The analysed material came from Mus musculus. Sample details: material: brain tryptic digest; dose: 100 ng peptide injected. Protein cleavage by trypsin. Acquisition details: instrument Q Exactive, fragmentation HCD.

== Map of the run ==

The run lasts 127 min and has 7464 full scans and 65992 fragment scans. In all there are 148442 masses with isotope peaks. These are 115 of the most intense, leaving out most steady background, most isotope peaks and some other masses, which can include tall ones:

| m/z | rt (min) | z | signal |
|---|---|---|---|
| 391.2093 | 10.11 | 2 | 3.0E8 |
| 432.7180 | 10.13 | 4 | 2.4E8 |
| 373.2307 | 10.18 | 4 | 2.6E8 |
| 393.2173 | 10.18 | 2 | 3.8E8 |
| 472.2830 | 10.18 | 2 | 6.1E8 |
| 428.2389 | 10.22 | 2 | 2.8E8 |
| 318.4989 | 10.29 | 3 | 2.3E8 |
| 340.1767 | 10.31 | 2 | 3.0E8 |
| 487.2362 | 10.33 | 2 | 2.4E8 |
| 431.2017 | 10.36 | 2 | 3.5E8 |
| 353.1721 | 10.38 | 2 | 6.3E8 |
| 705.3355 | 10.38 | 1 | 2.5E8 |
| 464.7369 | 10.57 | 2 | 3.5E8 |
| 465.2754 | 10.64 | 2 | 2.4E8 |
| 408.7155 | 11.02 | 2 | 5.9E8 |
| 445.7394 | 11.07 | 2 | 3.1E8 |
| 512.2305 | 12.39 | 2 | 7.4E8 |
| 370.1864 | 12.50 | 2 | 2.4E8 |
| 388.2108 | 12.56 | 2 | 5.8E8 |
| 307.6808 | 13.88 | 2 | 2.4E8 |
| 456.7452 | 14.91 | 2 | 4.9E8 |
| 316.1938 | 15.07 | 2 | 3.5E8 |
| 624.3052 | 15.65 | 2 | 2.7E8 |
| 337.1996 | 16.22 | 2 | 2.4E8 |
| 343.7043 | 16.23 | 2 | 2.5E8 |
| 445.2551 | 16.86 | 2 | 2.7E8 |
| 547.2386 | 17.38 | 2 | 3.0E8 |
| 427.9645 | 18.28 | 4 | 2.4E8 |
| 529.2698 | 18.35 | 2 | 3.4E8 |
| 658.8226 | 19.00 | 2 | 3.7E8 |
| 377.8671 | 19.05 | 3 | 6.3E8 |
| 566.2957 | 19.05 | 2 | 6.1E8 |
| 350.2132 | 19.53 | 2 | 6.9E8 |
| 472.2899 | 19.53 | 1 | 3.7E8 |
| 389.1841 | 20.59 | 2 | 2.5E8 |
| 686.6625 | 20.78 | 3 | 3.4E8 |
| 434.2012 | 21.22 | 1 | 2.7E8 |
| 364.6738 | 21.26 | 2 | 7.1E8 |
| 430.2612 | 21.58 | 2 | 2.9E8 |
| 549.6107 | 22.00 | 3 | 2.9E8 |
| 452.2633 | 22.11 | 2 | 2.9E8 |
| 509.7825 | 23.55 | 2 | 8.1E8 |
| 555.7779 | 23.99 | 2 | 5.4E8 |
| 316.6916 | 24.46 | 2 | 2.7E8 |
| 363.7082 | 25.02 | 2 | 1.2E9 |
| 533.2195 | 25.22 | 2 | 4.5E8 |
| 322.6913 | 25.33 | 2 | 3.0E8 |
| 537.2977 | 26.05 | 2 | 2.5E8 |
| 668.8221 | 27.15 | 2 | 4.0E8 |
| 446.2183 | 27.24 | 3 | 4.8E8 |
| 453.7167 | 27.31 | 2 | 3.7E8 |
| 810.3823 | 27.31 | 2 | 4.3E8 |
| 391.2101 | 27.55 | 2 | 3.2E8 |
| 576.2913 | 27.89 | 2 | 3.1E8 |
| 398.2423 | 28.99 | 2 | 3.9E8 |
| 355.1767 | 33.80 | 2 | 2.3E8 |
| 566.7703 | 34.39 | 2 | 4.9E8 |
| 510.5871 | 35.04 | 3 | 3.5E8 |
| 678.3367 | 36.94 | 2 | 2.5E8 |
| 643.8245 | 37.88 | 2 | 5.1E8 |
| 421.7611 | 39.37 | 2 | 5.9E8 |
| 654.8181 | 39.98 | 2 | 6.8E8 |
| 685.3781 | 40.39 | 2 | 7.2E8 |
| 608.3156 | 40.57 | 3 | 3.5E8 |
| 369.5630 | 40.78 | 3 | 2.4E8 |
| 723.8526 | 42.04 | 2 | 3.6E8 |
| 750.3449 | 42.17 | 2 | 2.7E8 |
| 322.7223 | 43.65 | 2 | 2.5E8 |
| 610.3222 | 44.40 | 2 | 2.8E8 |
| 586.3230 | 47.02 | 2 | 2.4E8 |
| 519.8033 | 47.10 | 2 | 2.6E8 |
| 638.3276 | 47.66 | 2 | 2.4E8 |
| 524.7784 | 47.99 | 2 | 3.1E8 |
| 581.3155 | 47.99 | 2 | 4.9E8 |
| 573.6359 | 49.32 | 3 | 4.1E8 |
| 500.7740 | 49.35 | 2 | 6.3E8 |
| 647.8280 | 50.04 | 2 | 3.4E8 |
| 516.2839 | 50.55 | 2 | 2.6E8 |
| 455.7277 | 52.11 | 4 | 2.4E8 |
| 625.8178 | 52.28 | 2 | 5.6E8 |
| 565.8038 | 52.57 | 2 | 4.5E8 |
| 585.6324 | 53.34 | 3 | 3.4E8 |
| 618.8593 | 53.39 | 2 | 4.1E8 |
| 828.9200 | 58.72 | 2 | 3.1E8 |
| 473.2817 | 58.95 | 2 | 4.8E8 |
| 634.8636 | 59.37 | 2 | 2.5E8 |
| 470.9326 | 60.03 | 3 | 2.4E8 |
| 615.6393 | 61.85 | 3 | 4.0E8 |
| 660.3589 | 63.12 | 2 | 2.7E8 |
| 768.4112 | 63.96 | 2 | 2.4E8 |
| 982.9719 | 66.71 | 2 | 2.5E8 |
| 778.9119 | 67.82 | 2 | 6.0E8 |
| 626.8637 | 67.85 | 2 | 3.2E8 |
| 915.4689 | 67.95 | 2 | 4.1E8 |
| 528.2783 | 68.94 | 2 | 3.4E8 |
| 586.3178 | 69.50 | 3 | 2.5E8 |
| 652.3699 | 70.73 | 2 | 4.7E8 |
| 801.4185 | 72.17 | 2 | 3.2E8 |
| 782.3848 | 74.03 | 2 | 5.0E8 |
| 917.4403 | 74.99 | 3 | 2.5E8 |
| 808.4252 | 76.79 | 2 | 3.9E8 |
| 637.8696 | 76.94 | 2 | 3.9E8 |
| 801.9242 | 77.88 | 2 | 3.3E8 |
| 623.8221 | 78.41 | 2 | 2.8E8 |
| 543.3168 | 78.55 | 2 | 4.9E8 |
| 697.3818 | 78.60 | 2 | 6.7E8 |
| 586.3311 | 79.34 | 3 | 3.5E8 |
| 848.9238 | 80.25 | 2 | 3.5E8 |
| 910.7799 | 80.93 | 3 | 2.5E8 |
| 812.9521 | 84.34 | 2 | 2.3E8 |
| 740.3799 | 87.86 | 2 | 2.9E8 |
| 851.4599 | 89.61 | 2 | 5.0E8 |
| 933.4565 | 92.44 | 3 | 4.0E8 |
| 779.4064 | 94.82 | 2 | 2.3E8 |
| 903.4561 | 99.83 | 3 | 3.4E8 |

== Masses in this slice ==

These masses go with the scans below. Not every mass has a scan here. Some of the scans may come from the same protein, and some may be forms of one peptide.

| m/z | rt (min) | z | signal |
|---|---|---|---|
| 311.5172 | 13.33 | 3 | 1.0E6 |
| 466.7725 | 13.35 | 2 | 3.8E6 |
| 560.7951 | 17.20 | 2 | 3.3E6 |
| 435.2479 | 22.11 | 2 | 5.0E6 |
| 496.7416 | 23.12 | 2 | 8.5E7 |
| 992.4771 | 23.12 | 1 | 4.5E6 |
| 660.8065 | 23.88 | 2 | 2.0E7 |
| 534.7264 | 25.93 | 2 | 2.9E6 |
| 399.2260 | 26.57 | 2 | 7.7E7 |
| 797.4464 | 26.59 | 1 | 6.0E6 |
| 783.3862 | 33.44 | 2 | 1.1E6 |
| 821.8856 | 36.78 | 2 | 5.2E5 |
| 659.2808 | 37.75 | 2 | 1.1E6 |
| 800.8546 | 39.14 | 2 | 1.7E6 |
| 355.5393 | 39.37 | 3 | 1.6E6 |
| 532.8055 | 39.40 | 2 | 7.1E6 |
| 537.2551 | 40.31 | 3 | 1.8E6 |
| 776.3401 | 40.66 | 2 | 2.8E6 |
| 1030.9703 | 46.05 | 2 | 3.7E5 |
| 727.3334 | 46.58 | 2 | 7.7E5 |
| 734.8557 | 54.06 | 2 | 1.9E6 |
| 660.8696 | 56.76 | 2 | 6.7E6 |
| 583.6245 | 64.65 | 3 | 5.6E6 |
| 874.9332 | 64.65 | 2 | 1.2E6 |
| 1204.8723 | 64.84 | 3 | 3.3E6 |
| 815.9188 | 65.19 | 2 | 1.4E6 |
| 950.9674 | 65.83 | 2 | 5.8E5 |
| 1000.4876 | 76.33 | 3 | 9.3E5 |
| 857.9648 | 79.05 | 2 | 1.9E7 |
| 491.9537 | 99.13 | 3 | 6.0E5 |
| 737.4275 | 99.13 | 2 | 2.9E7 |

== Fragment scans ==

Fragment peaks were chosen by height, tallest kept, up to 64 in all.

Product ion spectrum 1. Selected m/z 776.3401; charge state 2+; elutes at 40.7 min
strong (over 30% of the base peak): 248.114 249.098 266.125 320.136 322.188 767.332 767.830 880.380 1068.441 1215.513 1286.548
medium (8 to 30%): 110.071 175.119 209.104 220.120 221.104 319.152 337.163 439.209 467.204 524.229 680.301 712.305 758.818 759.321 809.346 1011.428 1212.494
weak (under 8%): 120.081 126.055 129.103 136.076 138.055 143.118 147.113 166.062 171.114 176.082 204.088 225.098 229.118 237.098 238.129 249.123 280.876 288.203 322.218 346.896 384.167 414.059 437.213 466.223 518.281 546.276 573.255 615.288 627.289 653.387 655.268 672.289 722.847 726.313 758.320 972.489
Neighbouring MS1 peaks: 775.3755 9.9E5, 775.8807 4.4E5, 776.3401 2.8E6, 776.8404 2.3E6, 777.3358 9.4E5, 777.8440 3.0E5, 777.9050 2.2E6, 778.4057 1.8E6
Best match: QHAFGMAENEDFR
How sure: firm
Other possibilities: none in contention
Identified fragments: 175.12 y1, 322.19 y2, 437.21 y3, 680.30 y5, 809.35 y6, 880.38 y7, 1011.43 y8, 1068.44 y9, 1215.51 y10, 1286.55 y11, 712.31 y12++, 266.13 b2, 337.16 b3, 672.29 b6, 248.11 b2-H2O, 249.10 b2-NH3, 319.15 b3-H2O, 320.14 b3-NH3, 466.22 b4-H2O, 467.20 b4-NH3, 524.23 b5-NH3, 655.27 b6-NH3, 238.13 a2, 767.33 precursor-H2O++, 767.83 precursor-NH3++, 209.10 internal-HA, 110.07 H immonium, 120.08 F immonium

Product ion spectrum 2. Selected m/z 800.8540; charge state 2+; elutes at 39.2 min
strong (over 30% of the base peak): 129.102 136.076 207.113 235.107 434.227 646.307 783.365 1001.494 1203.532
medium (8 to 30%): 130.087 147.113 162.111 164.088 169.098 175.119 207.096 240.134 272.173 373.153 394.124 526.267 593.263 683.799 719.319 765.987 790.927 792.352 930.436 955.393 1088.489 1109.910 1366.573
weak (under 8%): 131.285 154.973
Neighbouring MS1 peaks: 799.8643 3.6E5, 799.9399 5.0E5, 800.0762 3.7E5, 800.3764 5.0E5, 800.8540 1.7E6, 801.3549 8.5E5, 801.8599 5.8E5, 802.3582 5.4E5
Best match: YAYDSAFHPDTGEK
How sure: firm
Other possibilities: none in contention
Identified fragments: 147.11 y1, 434.23 y4, 646.31 y6, 783.37 y7, 930.44 y8, 1088.49 y10, 1203.53 y11, 1366.57 y12, 683.80 y12++, 719.32 y13++, 235.11 b2, 955.39 b8, 129.10 y1-H2O, 130.09 y1-NH3, 593.26 y11-H2O++, 207.11 a2, 136.08 Y immonium

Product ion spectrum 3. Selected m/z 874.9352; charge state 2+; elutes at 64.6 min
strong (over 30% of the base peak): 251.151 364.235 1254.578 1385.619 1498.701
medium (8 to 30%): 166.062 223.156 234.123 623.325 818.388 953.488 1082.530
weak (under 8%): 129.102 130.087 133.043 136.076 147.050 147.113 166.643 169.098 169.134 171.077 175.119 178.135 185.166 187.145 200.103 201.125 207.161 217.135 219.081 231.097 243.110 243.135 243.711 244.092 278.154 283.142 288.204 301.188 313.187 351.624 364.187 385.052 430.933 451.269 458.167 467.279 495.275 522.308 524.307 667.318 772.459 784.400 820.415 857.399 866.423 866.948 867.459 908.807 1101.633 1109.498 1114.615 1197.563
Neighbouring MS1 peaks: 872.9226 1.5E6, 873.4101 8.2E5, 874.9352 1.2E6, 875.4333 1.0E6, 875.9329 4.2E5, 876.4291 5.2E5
Best match: IHLMGDESAC(cam)IAYIR
How sure: firm
Other possibilities: none in contention
Identified fragments: 175.12 y1, 288.20 y2, 451.27 y3, 522.31 y4, 953.49 y8, 1082.53 y9, 1197.56 y10, 1254.58 y11, 1385.62 y12, 1498.70 y13, 818.39 y14++, 251.15 b2, 364.24 b3, 495.28 b4, 667.32 b6, 223.16 a2, 467.28 a4, 866.42 precursor-NH3++, 133.04 C(cam) immonium, 136.08 Y immonium

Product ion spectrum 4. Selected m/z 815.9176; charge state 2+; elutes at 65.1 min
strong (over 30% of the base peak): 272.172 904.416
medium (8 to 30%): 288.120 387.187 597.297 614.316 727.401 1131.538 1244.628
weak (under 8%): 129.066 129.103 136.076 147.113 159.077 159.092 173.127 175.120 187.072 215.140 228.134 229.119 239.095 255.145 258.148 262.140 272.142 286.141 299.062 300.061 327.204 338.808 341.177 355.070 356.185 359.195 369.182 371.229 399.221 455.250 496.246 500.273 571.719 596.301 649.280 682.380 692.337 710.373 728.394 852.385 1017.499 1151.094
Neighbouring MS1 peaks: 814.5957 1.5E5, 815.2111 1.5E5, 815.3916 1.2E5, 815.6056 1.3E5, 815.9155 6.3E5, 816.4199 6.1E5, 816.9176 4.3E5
Best match: TGEVLNIPDAYADPR
How sure: firm
Other possibilities: none in contention
Identified fragments: 175.12 y1, 272.17 y2, 692.34 y6, 904.42 y8, 1017.50 y9, 1131.54 y10, 159.08 b2, 288.12 b3, 387.19 b4, 500.27 b5, 614.32 b6, 727.40 b7, 1244.63 b12, 255.15 y2-NH3, 369.18 b4-H2O, 596.30 b6-H2O, 710.37 b7-NH3, 359.20 a4, 187.07 internal-GE, 228.13 internal-LN, 229.12 internal-EV, 286.14 internal-GEV, 327.20 internal-VLN, 399.22 internal-GEVL, 136.08 Y immonium

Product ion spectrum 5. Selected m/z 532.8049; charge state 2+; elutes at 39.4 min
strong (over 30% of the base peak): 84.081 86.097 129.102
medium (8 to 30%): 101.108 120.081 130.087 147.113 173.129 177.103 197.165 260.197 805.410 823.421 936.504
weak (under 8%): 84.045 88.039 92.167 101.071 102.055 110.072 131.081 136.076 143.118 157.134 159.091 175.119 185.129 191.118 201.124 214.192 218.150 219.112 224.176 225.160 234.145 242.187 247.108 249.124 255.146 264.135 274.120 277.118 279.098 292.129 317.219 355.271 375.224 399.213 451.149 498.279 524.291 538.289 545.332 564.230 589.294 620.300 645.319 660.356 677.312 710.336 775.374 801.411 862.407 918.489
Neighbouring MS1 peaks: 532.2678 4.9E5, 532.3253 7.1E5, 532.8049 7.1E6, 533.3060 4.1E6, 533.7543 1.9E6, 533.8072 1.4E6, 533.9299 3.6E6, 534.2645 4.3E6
Best match: KILGDYDIK
How sure: firm
Other possibilities: none in contention
Identified fragments: 147.11 y1, 260.20 y2, 375.22 y3, 538.29 y4, 710.34 y6, 823.42 y7, 936.50 y8, 242.19 b2, 355.27 b3, 805.41 b7, 918.49 b8, 129.10 y1-H2O, 130.09 y1-NH3, 224.18 b2-H2O, 225.16 b2-NH3, 101.11 a1, 214.19 a2, 524.29 precursor-NH3++, 451.15 internal-GDYD, 84.08 K-NH3 immonium, 86.10 L/I immonium, 88.04 D immonium, 136.08 Y immonium

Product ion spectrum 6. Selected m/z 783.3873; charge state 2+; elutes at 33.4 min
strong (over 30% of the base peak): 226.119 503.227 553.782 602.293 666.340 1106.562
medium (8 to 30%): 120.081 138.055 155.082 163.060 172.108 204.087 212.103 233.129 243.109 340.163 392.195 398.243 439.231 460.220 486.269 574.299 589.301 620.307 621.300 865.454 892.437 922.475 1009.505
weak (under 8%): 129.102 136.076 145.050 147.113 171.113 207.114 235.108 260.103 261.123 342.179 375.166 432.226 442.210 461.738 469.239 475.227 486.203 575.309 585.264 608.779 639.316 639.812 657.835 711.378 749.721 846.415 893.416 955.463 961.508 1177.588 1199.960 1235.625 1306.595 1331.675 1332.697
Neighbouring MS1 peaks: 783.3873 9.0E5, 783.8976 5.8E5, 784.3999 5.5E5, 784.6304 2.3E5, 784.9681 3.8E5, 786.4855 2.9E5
Best match: FSPGAPSGPGPQPNQK
How sure: firm
Other possibilities: none in contention
Identified fragments: 147.11 y1, 486.27 y4, 711.38 y6, 865.45 y8, 922.48 y9, 461.74 y9++, 1009.51 y10, 1106.56 y11, 553.78 y11++, 1177.59 y12, 589.30 y12++, 1331.68 y14, 666.34 y14++, 235.11 b2, 460.22 b5, 129.10 y1-H2O, 469.24 y4-NH3, 657.84 y14-NH3++, 442.21 b5-H2O, 207.11 a2, 432.23 a5, 155.08 internal-PG, 212.10 internal-PN, 226.12 internal-PQ, 243.11 internal-NQ, 340.16 internal-QPN, 120.08 F immonium

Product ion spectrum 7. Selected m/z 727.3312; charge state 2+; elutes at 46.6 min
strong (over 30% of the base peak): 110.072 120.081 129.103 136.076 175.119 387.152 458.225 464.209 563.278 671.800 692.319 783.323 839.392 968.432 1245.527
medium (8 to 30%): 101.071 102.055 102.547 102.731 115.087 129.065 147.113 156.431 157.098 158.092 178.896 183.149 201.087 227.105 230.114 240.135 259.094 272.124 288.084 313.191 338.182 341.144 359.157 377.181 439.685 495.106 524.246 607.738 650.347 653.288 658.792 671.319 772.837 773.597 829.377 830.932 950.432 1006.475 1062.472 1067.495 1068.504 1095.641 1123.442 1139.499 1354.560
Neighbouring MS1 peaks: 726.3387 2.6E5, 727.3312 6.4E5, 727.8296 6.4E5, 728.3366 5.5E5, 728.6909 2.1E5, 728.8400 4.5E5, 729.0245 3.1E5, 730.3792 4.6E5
Best match: VGDDVEFEVSSDR
How sure: firm
Other possibilities: none in contention
Identified fragments: 175.12 y1, 377.18 y3, 464.21 y4, 563.28 y5, 692.32 y6, 839.39 y7, 968.43 y8, 1067.50 y9, 1354.56 y12, 157.10 b2, 272.12 b3, 387.15 b4, 158.09 y1-NH3, 950.43 y8-H2O, 129.10 a2, 359.16 a4, 288.08 internal-GDD, 102.06 E immonium, 120.08 F immonium, 1068.50 y9 M+1

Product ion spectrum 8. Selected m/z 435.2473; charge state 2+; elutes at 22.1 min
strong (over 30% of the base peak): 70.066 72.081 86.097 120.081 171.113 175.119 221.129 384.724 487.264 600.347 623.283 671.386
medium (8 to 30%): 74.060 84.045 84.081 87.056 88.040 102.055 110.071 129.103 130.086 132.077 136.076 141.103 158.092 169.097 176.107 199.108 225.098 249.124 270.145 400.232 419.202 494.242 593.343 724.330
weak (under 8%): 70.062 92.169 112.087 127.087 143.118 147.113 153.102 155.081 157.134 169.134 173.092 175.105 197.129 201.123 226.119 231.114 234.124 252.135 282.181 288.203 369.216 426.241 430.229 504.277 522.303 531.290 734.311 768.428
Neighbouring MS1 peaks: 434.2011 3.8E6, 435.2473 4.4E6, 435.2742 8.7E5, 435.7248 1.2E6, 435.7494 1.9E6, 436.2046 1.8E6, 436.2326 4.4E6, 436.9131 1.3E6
Best match: TPALSPQR
How sure: firm
Other possibilities: none in contention
Identified fragments: 175.12 y1, 400.23 y3, 487.26 y4, 600.35 y5, 671.39 y6, 384.72 y7++, 199.11 b2, 270.15 b3, 158.09 y1-NH3, 252.14 b3-H2O, 74.06 a1, 171.11 a2, 426.24 precursor-H2O++, 141.10 internal-PA-CO, 169.10 internal-PA, 201.12 internal-LS, 226.12 internal-PQ, 282.18 internal-PAL, 369.22 internal-PALS, 70.07 P immonium, 84.05 Q-NH3 immonium, 86.10 L/I immonium, 112.09 R-NH3 immonium

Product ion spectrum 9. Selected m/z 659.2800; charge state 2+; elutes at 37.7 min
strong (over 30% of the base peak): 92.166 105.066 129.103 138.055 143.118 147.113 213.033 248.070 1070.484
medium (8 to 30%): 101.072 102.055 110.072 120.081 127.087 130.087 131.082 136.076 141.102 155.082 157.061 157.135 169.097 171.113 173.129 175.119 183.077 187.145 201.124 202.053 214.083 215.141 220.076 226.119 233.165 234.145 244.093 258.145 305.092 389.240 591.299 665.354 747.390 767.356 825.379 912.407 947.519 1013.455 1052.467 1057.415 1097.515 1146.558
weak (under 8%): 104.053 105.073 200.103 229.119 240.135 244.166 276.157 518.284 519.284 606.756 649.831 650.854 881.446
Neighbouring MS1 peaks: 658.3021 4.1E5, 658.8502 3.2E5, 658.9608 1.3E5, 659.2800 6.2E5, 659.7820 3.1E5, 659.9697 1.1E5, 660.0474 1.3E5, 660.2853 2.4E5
Best match: SC(cam)GTSC(cam)FELEK
How sure: firm
Other possibilities: none in contention
Identified fragments: 147.11 y1, 276.16 y2, 389.24 y3, 518.28 y4, 665.35 y5, 825.38 y6, 912.41 y7, 1013.46 y8, 1070.48 y9, 248.07 b2, 305.09 b3, 129.10 y1-H2O, 130.09 y1-NH3, 258.15 y2-H2O, 1052.47 y9-H2O, 606.76 y10-H2O++, 220.08 a2, 102.06 E immonium, 120.08 F immonium

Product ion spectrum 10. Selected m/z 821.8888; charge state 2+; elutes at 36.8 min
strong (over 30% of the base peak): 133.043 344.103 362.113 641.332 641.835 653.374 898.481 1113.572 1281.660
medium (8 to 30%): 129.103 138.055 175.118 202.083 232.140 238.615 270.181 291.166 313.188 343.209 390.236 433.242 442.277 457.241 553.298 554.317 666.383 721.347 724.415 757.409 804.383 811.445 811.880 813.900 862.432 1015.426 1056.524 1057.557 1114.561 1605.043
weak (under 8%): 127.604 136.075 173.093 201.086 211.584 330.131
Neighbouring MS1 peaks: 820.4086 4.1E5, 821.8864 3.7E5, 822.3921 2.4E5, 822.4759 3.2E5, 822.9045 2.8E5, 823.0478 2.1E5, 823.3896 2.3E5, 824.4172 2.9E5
Best match: NSC(cam)PAGSASSAPNPLGR
How sure: firm
Other possibilities: none in contention
Identified fragments: 175.12 y1, 232.14 y2, 442.28 y4, 653.37 y6, 724.42 y7, 811.45 y8, 898.48 y9, 1113.57 y12, 1281.66 y14, 641.33 y14++, 721.35 y15++, 202.08 b2, 362.11 b3, 344.10 b3-H2O, 133.04 C(cam) immonium, 641.84 y14++ M+1

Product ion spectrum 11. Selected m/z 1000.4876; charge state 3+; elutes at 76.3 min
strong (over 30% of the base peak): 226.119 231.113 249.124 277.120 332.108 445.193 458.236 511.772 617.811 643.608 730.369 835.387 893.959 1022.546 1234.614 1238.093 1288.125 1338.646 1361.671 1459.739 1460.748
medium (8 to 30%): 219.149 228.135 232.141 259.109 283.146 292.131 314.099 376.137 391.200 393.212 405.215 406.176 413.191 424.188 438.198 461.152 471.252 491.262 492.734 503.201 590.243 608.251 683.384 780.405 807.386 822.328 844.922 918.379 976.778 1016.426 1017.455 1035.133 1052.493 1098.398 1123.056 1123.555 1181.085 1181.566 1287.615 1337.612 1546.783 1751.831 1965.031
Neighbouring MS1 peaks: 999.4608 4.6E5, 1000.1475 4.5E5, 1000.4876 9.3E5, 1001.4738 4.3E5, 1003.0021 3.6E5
Best match: not identified

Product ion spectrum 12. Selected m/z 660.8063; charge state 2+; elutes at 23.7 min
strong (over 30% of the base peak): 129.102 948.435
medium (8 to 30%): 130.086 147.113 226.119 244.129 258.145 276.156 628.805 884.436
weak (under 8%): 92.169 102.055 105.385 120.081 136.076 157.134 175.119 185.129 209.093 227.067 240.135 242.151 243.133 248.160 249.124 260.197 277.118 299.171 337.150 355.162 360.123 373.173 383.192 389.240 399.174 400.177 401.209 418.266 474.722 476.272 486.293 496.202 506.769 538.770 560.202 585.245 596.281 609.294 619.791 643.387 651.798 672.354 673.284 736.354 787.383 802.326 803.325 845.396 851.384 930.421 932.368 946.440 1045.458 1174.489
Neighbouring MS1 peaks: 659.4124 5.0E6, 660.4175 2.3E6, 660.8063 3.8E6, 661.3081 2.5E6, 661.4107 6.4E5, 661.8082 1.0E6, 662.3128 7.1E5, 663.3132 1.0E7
Best match: TVTEQN(-nh3)M(ox)EIEK
How sure: speculative
Other possibilities: VM(ox)TDHNMSLEK - speculative; TVTEQ(-nh3)NM(ox)EIEK - speculative
Identified fragments under the best match: 147.11 y1, 276.16 y2, 389.24 y3, 803.33 b7, 932.37 b8, 1045.46 b9, 1174.49 b10, 129.10 y1-H2O, 130.09 y1-NH3, 258.15 y2-H2O, 628.81 precursor-CH4SO++, 651.80 precursor-H2O++, 102.06 E immonium

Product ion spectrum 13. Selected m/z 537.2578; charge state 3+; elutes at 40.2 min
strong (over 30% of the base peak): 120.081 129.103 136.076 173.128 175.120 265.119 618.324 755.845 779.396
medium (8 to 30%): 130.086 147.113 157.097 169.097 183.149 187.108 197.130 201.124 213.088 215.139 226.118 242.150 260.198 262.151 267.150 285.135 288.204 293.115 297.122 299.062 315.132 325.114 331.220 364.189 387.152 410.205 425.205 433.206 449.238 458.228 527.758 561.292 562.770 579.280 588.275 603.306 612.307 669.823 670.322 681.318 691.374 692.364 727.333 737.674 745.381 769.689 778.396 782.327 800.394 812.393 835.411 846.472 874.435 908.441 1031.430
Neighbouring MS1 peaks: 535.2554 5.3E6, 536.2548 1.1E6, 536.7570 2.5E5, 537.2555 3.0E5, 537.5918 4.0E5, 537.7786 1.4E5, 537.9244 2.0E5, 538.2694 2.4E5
Compared with scan 7, the neutral mass is about 156.10 Da heavier. Recurring here: that scan's b2, b4 and y1.
Best match: VGDDVEFEVSSDRR
How sure: firm
Other possibilities: none in contention
Identified fragments: 175.12 y1, 331.22 y2, 562.77 y9++, 612.31 y10++, 669.82 y11++, 727.33 y12++, 755.85 y13++, 157.10 b2, 387.15 b4, 603.31 y10-H2O++, 129.10 a2, 120.08 F immonium, 670.32 y11++ M+1

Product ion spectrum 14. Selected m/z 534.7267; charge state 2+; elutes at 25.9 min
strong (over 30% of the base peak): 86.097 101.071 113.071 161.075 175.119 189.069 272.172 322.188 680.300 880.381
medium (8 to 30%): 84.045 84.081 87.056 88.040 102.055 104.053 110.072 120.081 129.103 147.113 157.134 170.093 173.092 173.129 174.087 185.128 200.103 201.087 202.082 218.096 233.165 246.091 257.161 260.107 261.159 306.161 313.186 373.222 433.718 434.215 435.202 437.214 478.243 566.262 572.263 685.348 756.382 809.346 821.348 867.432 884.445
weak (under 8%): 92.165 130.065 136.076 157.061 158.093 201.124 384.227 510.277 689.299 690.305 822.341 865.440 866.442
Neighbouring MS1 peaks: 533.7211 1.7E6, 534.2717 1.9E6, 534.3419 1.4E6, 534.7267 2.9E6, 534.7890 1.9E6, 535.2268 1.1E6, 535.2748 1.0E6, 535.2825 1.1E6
Relative to scan 1, this peptide measures about 483.23 Da lighter. Shared peaks include scan 1's y1, y2, y3, y5, y6 and y7.
Best match: GMAENEDFR
How sure: firm
Other possibilities: none in contention
Identified fragments: 175.12 y1, 322.19 y2, 437.21 y3, 566.26 y4, 680.30 y5, 809.35 y6, 880.38 y7, 189.07 b2, 260.11 b3, 158.09 y1-NH3, 161.08 a2, 84.05 E-H2O immonium, 87.06 N immonium, 88.04 D immonium, 102.06 E immonium, 104.05 M immonium, 120.08 F immonium

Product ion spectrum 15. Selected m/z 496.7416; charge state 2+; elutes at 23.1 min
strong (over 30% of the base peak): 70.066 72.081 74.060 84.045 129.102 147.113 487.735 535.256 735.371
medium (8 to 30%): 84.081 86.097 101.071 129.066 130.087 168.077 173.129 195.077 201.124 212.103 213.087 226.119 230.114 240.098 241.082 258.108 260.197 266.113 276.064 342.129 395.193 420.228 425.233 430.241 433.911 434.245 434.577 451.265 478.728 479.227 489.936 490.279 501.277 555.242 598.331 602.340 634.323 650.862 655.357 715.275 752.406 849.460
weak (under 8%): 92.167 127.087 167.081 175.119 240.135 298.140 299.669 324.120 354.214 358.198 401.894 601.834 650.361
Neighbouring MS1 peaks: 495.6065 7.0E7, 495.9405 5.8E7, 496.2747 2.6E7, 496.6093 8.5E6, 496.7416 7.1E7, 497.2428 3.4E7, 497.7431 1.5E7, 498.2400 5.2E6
Best match: QETVDC(cam)LK
How sure: firm
Other possibilities: none in contention
Identified fragments: 147.11 y1, 260.20 y2, 420.23 y3, 535.26 y4, 634.32 y5, 735.37 y6, 258.11 b2, 129.10 y1-H2O, 130.09 y1-NH3, 240.10 b2-H2O, 241.08 b2-NH3, 342.13 b3-NH3, 555.24 b5-H2O, 715.28 b6-H2O, 101.07 a1, 230.11 a2, 487.74 precursor-H2O++, 173.13 internal-TV-CO, 201.12 internal-TV, 276.06 internal-DC(cam), 72.08 V immonium, 74.06 T immonium, 84.05 E-H2O immonium, 84.08 K-NH3 immonium, 86.10 L/I immonium

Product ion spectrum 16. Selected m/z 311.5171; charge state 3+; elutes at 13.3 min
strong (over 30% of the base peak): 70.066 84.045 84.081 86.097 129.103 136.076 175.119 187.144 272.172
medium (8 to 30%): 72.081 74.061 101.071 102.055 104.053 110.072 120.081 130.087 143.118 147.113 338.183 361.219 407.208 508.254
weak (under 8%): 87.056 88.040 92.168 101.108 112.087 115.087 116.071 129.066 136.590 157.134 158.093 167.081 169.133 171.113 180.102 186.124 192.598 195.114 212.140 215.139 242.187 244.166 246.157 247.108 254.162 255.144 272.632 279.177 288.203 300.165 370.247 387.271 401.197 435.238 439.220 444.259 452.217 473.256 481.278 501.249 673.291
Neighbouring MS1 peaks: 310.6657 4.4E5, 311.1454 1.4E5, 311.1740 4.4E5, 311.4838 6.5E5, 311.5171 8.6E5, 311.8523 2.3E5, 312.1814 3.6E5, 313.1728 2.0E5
Best match: KLQQYPR
How sure: good
Other possibilities: none in contention
Identified fragments: 175.12 y1, 272.17 y2, 136.59 y2++, 435.24 y3, 242.19 b2, 370.25 b3, 158.09 y1-NH3, 254.16 y2-H2O, 255.14 y2-NH3, 481.28 b4-NH3, 101.11 a1, 70.07 P immonium, 84.05 Q-NH3 immonium, 84.08 K-NH3 immonium, 86.10 L/I immonium, 101.07 Q immonium, 112.09 R-NH3 immonium, 136.08 Y immonium

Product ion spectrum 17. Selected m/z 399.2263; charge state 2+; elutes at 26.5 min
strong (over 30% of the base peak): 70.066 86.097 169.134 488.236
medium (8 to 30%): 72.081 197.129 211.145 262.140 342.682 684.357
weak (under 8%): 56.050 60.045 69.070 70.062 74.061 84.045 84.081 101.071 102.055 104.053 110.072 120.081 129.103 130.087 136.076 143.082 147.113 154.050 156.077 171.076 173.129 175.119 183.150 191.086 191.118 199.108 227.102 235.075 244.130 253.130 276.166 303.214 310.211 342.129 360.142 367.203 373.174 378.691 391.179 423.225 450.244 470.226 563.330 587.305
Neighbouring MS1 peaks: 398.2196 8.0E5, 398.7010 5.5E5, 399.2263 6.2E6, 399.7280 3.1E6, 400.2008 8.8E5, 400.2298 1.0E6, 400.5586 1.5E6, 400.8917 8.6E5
Best match: IPVPEDK
How sure: firm
Other possibilities: none in contention
Identified fragments: 147.11 y1, 262.14 y2, 391.18 y3, 488.24 y4, 587.31 y5, 684.36 y6, 342.68 y6++, 211.15 b2, 310.21 b3, 129.10 y1-H2O, 130.09 y1-NH3, 244.13 y2-H2O, 373.17 y3-H2O, 470.23 y4-H2O, 183.15 a2, 169.13 internal-PV-CO, 197.13 internal-PV, 199.11 internal-PE-CO, 227.10 internal-PE, 342.13 internal-PED, 423.23 internal-PVPE, 70.07 P immonium, 72.08 V immonium, 84.05 E-H2O immonium, 84.08 K-NH3 immonium, 86.10 L/I immonium, 102.06 E immonium

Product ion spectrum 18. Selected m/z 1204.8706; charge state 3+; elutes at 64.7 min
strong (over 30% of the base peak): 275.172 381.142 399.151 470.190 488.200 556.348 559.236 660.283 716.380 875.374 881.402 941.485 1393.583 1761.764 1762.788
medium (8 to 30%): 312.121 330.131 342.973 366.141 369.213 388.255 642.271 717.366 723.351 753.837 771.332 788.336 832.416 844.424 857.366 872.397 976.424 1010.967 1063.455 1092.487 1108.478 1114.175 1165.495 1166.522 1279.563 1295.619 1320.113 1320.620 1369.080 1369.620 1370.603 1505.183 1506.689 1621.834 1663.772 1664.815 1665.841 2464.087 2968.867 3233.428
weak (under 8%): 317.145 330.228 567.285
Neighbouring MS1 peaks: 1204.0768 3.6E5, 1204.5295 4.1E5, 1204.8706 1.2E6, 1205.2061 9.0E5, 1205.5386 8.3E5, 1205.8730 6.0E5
Best match: SPDTSAYC(cam)YETMEKITKTPQASTYSYETSDR selected as M+2
How sure: tentative
Other possibilities: none in contention
Identified fragments: 857.37 y7, 1279.56 y11, 488.20 b5, 559.24 b6, 1166.52 b20++, 470.19 b5-H2O

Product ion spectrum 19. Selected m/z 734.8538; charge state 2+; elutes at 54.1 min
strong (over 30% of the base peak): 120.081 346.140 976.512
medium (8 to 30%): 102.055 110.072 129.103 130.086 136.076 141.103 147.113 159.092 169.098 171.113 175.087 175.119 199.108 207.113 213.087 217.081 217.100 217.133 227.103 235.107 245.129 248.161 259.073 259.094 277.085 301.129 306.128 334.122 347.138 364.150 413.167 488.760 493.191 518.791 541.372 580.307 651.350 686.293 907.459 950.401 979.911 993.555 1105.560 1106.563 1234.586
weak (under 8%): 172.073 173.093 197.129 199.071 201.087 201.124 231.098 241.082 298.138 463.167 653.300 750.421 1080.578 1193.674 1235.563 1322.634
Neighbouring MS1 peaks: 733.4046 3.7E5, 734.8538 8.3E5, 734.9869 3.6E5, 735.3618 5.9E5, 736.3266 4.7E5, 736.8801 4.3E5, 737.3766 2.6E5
Best match: FSEEPEVAANFTK
How sure: firm
Other possibilities: none in contention
Identified fragments: 147.11 y1, 248.16 y2, 580.31 y5, 651.35 y6, 750.42 y7, 976.51 y9, 488.76 y9++, 1105.56 y10, 1234.59 y11, 235.11 b2, 364.15 b3, 493.19 b4, 129.10 y1-H2O, 130.09 y1-NH3, 217.10 b2-H2O, 346.14 b3-H2O, 207.11 a2, 171.11 internal-VA, 199.07 internal-SE-H2O, 199.11 internal-EP-CO, 217.08 internal-SE, 227.10 internal-EP, 231.10 internal-EE-CO, 241.08 internal-EE-H2O, 259.09 internal-EE, 102.06 E immonium, 120.08 F immonium, 1106.56 y10 M+1

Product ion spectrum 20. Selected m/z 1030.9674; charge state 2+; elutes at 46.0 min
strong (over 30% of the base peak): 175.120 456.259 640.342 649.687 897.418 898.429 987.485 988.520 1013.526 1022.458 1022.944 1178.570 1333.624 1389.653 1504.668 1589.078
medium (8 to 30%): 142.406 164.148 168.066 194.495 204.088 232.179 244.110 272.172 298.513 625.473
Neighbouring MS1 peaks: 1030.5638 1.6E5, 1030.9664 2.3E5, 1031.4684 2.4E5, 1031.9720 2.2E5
Best match: GWGQQDGPGPPSPC(cam)PSPSPR
How sure: good
Other possibilities: none in contention
Identified fragments: 175.12 y1, 272.17 y2, 456.26 y4, 640.34 y6, 897.42 y8, 1178.57 y11, 1389.65 y14, 1504.67 y15, 244.11 b2, 1022.46 precursor-NH3++

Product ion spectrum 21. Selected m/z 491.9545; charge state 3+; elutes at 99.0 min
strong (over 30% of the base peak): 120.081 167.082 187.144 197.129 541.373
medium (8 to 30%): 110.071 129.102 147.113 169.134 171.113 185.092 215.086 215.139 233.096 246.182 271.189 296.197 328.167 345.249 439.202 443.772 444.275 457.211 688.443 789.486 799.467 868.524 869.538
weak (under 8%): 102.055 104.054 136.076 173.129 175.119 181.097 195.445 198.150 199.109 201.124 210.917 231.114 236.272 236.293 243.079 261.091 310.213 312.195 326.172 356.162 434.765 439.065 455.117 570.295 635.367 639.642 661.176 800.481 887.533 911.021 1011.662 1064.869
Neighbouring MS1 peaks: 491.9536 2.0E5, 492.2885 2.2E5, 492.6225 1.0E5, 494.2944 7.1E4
Best match: EMLTLPTFPVVVK
How sure: firm
Other possibilities: none in contention
Identified fragments: 147.11 y1, 246.18 y2, 345.25 y3, 173.13 y3++, 541.37 y5, 271.19 y5++, 688.44 y6, 789.49 y7, 443.77 y8++, 261.09 b2, 129.10 y1-H2O, 868.52 y8-H2O, 434.77 y8-H2O++, 243.08 b2-H2O, 356.16 b3-H2O, 457.21 b4-H2O, 570.30 b5-H2O, 102.06 a1, 233.10 a2, 169.13 internal-PV-CO, 171.11 internal-PT-CO, 181.10 internal-PT-H2O, 187.14 internal-LT-CO, 197.13 internal-PV, 199.11 internal-PT, 215.14 internal-LT, 296.20 internal-PVV, 312.20 internal-TLP, 104.05 M immonium, 120.08 F immonium

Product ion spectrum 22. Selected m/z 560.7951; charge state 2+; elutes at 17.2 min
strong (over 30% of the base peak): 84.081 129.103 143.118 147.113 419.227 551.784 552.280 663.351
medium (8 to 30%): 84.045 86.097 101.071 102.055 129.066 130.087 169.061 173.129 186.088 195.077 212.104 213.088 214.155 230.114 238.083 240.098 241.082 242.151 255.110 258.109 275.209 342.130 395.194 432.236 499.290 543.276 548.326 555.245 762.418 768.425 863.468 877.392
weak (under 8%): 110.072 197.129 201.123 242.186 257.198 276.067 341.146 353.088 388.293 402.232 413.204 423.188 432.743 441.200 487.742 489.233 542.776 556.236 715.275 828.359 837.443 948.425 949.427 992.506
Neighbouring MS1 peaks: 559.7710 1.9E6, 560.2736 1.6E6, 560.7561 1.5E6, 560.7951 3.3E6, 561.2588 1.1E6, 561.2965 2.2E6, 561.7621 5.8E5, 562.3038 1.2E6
Against scan 15, the neutral mass is about 128.11 Da heavier. The peaks in common include that scan's b2 and y1. Moved by the same mass: scan 15's y3 to 548.33 (y4 here), y4 to 663.35 (y5 here), y5 to 762.42 (y6 here), y6 to 863.47 (y7 here).
Best match: QETVDC(cam)LKK
How sure: firm
Other possibilities: none in contention
Identified fragments: 147.11 y1, 275.21 y2, 388.29 y3, 548.33 y4, 663.35 y5, 762.42 y6, 863.47 y7, 432.24 y7++, 992.51 y8, 258.11 b2, 129.10 y1-H2O, 130.09 y1-NH3, 257.20 y2-H2O, 240.10 b2-H2O, 241.08 b2-NH3, 341.15 b3-H2O, 342.13 b3-NH3, 441.20 b4-NH3, 555.25 b5-H2O, 715.28 b6-H2O, 828.36 b7-H2O, 101.07 a1, 230.11 a2, 551.78 precursor-H2O++, 552.28 precursor-NH3++, 173.13 internal-TV-CO, 201.12 internal-TV, 242.19 internal-LK, 276.07 internal-DC(cam), 84.05 E-H2O immonium, 84.08 K-NH3 immonium, 86.10 L/I immonium, 102.06 E immonium

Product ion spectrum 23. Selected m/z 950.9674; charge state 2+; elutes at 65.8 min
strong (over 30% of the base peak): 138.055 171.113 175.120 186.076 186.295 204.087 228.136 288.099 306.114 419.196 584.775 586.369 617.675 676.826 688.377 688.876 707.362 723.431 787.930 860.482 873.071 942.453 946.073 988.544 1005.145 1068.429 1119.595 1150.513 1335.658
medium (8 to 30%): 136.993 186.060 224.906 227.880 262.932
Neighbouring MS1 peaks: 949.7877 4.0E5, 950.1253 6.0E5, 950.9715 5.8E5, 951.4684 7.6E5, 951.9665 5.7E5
Best match: SSMLFDTMQHHLALNR
How sure: firm
Other possibilities: none in contention
Identified fragments: 175.12 y1, 586.37 y5, 723.43 y6, 860.48 y7, 988.54 y8, 1119.60 y9, 1335.66 y11, 306.11 b3, 419.20 b4, 288.10 b3-H2O, 942.45 precursor-NH3++, 228.14 internal-LN

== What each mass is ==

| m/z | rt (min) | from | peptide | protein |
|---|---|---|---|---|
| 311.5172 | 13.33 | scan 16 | KLQQYPR | Dnm1 |
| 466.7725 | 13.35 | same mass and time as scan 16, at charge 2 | KLQQYPR | Dnm1 |
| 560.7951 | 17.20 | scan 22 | QETVDC(cam)LKK | Camk2a (or a close relative) |
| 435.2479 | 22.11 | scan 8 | TPALSPQR | Syn2 |
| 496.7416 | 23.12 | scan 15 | QETVDC(cam)LK | Camk2a (or a close relative) |
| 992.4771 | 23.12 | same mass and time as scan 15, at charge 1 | QETVDC(cam)LK | Camk2a (or a close relative) |
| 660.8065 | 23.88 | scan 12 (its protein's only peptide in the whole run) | TVTEQN(-nh3)M(ox)EIEK (only a guess) | Sclt1, if the peptide is right (rests on one peptide) |
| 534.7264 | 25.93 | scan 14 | GMAENEDFR | Syn2 |
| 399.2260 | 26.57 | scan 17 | IPVPEDK | Atp5pd |
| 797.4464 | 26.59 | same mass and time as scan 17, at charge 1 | IPVPEDK | Atp5pd |
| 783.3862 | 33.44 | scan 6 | FSPGAPSGPGPQPNQK | Zyx |
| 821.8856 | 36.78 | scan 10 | NSC(cam)PAGSASSAPNPLGR | Ccdc177 |
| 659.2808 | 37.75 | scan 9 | SC(cam)GTSC(cam)FELEK | Pde10a |
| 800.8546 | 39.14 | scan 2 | YAYDSAFHPDTGEK | Sfxn1 |
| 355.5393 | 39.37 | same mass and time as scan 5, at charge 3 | KILGDYDIK | Syn2 |
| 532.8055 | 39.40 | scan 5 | KILGDYDIK | Syn2 |
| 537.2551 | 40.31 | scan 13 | VGDDVEFEVSSDRR | Csde1 |
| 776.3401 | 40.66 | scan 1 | QHAFGMAENEDFR | Syn2 |
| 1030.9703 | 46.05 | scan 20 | GWGQQDGPGPPSPC(cam)PSPSPR | Carmil2 |
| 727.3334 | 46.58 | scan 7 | VGDDVEFEVSSDR | Csde1 |
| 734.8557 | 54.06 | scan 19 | FSEEPEVAANFTK | Nop56 |
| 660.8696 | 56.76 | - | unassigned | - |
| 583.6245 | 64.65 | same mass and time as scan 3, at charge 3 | IHLMGDESAC(cam)IAYIR | Camk2a |
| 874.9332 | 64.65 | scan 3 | IHLMGDESAC(cam)IAYIR | Camk2a |
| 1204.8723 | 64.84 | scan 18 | SPDTSAYC(cam)YETMEKITKTPQASTYSYETSDR selected as M+2 (uncertain) | Map1b, if the peptide is right |
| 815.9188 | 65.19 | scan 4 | TGEVLNIPDAYADPR | Pde10a |
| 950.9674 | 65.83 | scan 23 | SSMLFDTMQHHLALNR | Map1b |
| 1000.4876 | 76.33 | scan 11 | unassigned | - |
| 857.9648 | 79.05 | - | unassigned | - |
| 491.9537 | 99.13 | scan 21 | EMLTLPTFPVVVK | Syn2 |
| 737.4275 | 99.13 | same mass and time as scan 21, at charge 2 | EMLTLPTFPVVVK | Syn2 |

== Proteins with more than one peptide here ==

- Scans 1, 5, 8, 14 and 21: 5 peptides of Synapsin-2 (Syn2, Q64332). These scans cover residues 135-143, 188-200, 258-270 and 422-429 of its 586 residues.
- Scans 3, 15 and 22: 3 peptides of Calcium/calmodulin-dependent protein kinase type II subunit alpha (Camk2a, P11798). These scans cover residues 284-292 and 419-433 of its 478 residues. 2 of the peptides could also come from a close relative.
- Scans 4 and 9: 2 peptides of cAMP and cAMP-inhibited cGMP 3',5'-cyclic phosphodiesterase 10A (Pde10a, Q8CA95). These scans cover residues 341-355 and 491-501 of its 790 residues.
- Scans 7 and 13: 2 peptides of Cold shock domain-containing protein E1 (Csde1, Q91W50). These scans cover residues 65-78 of its 798 residues.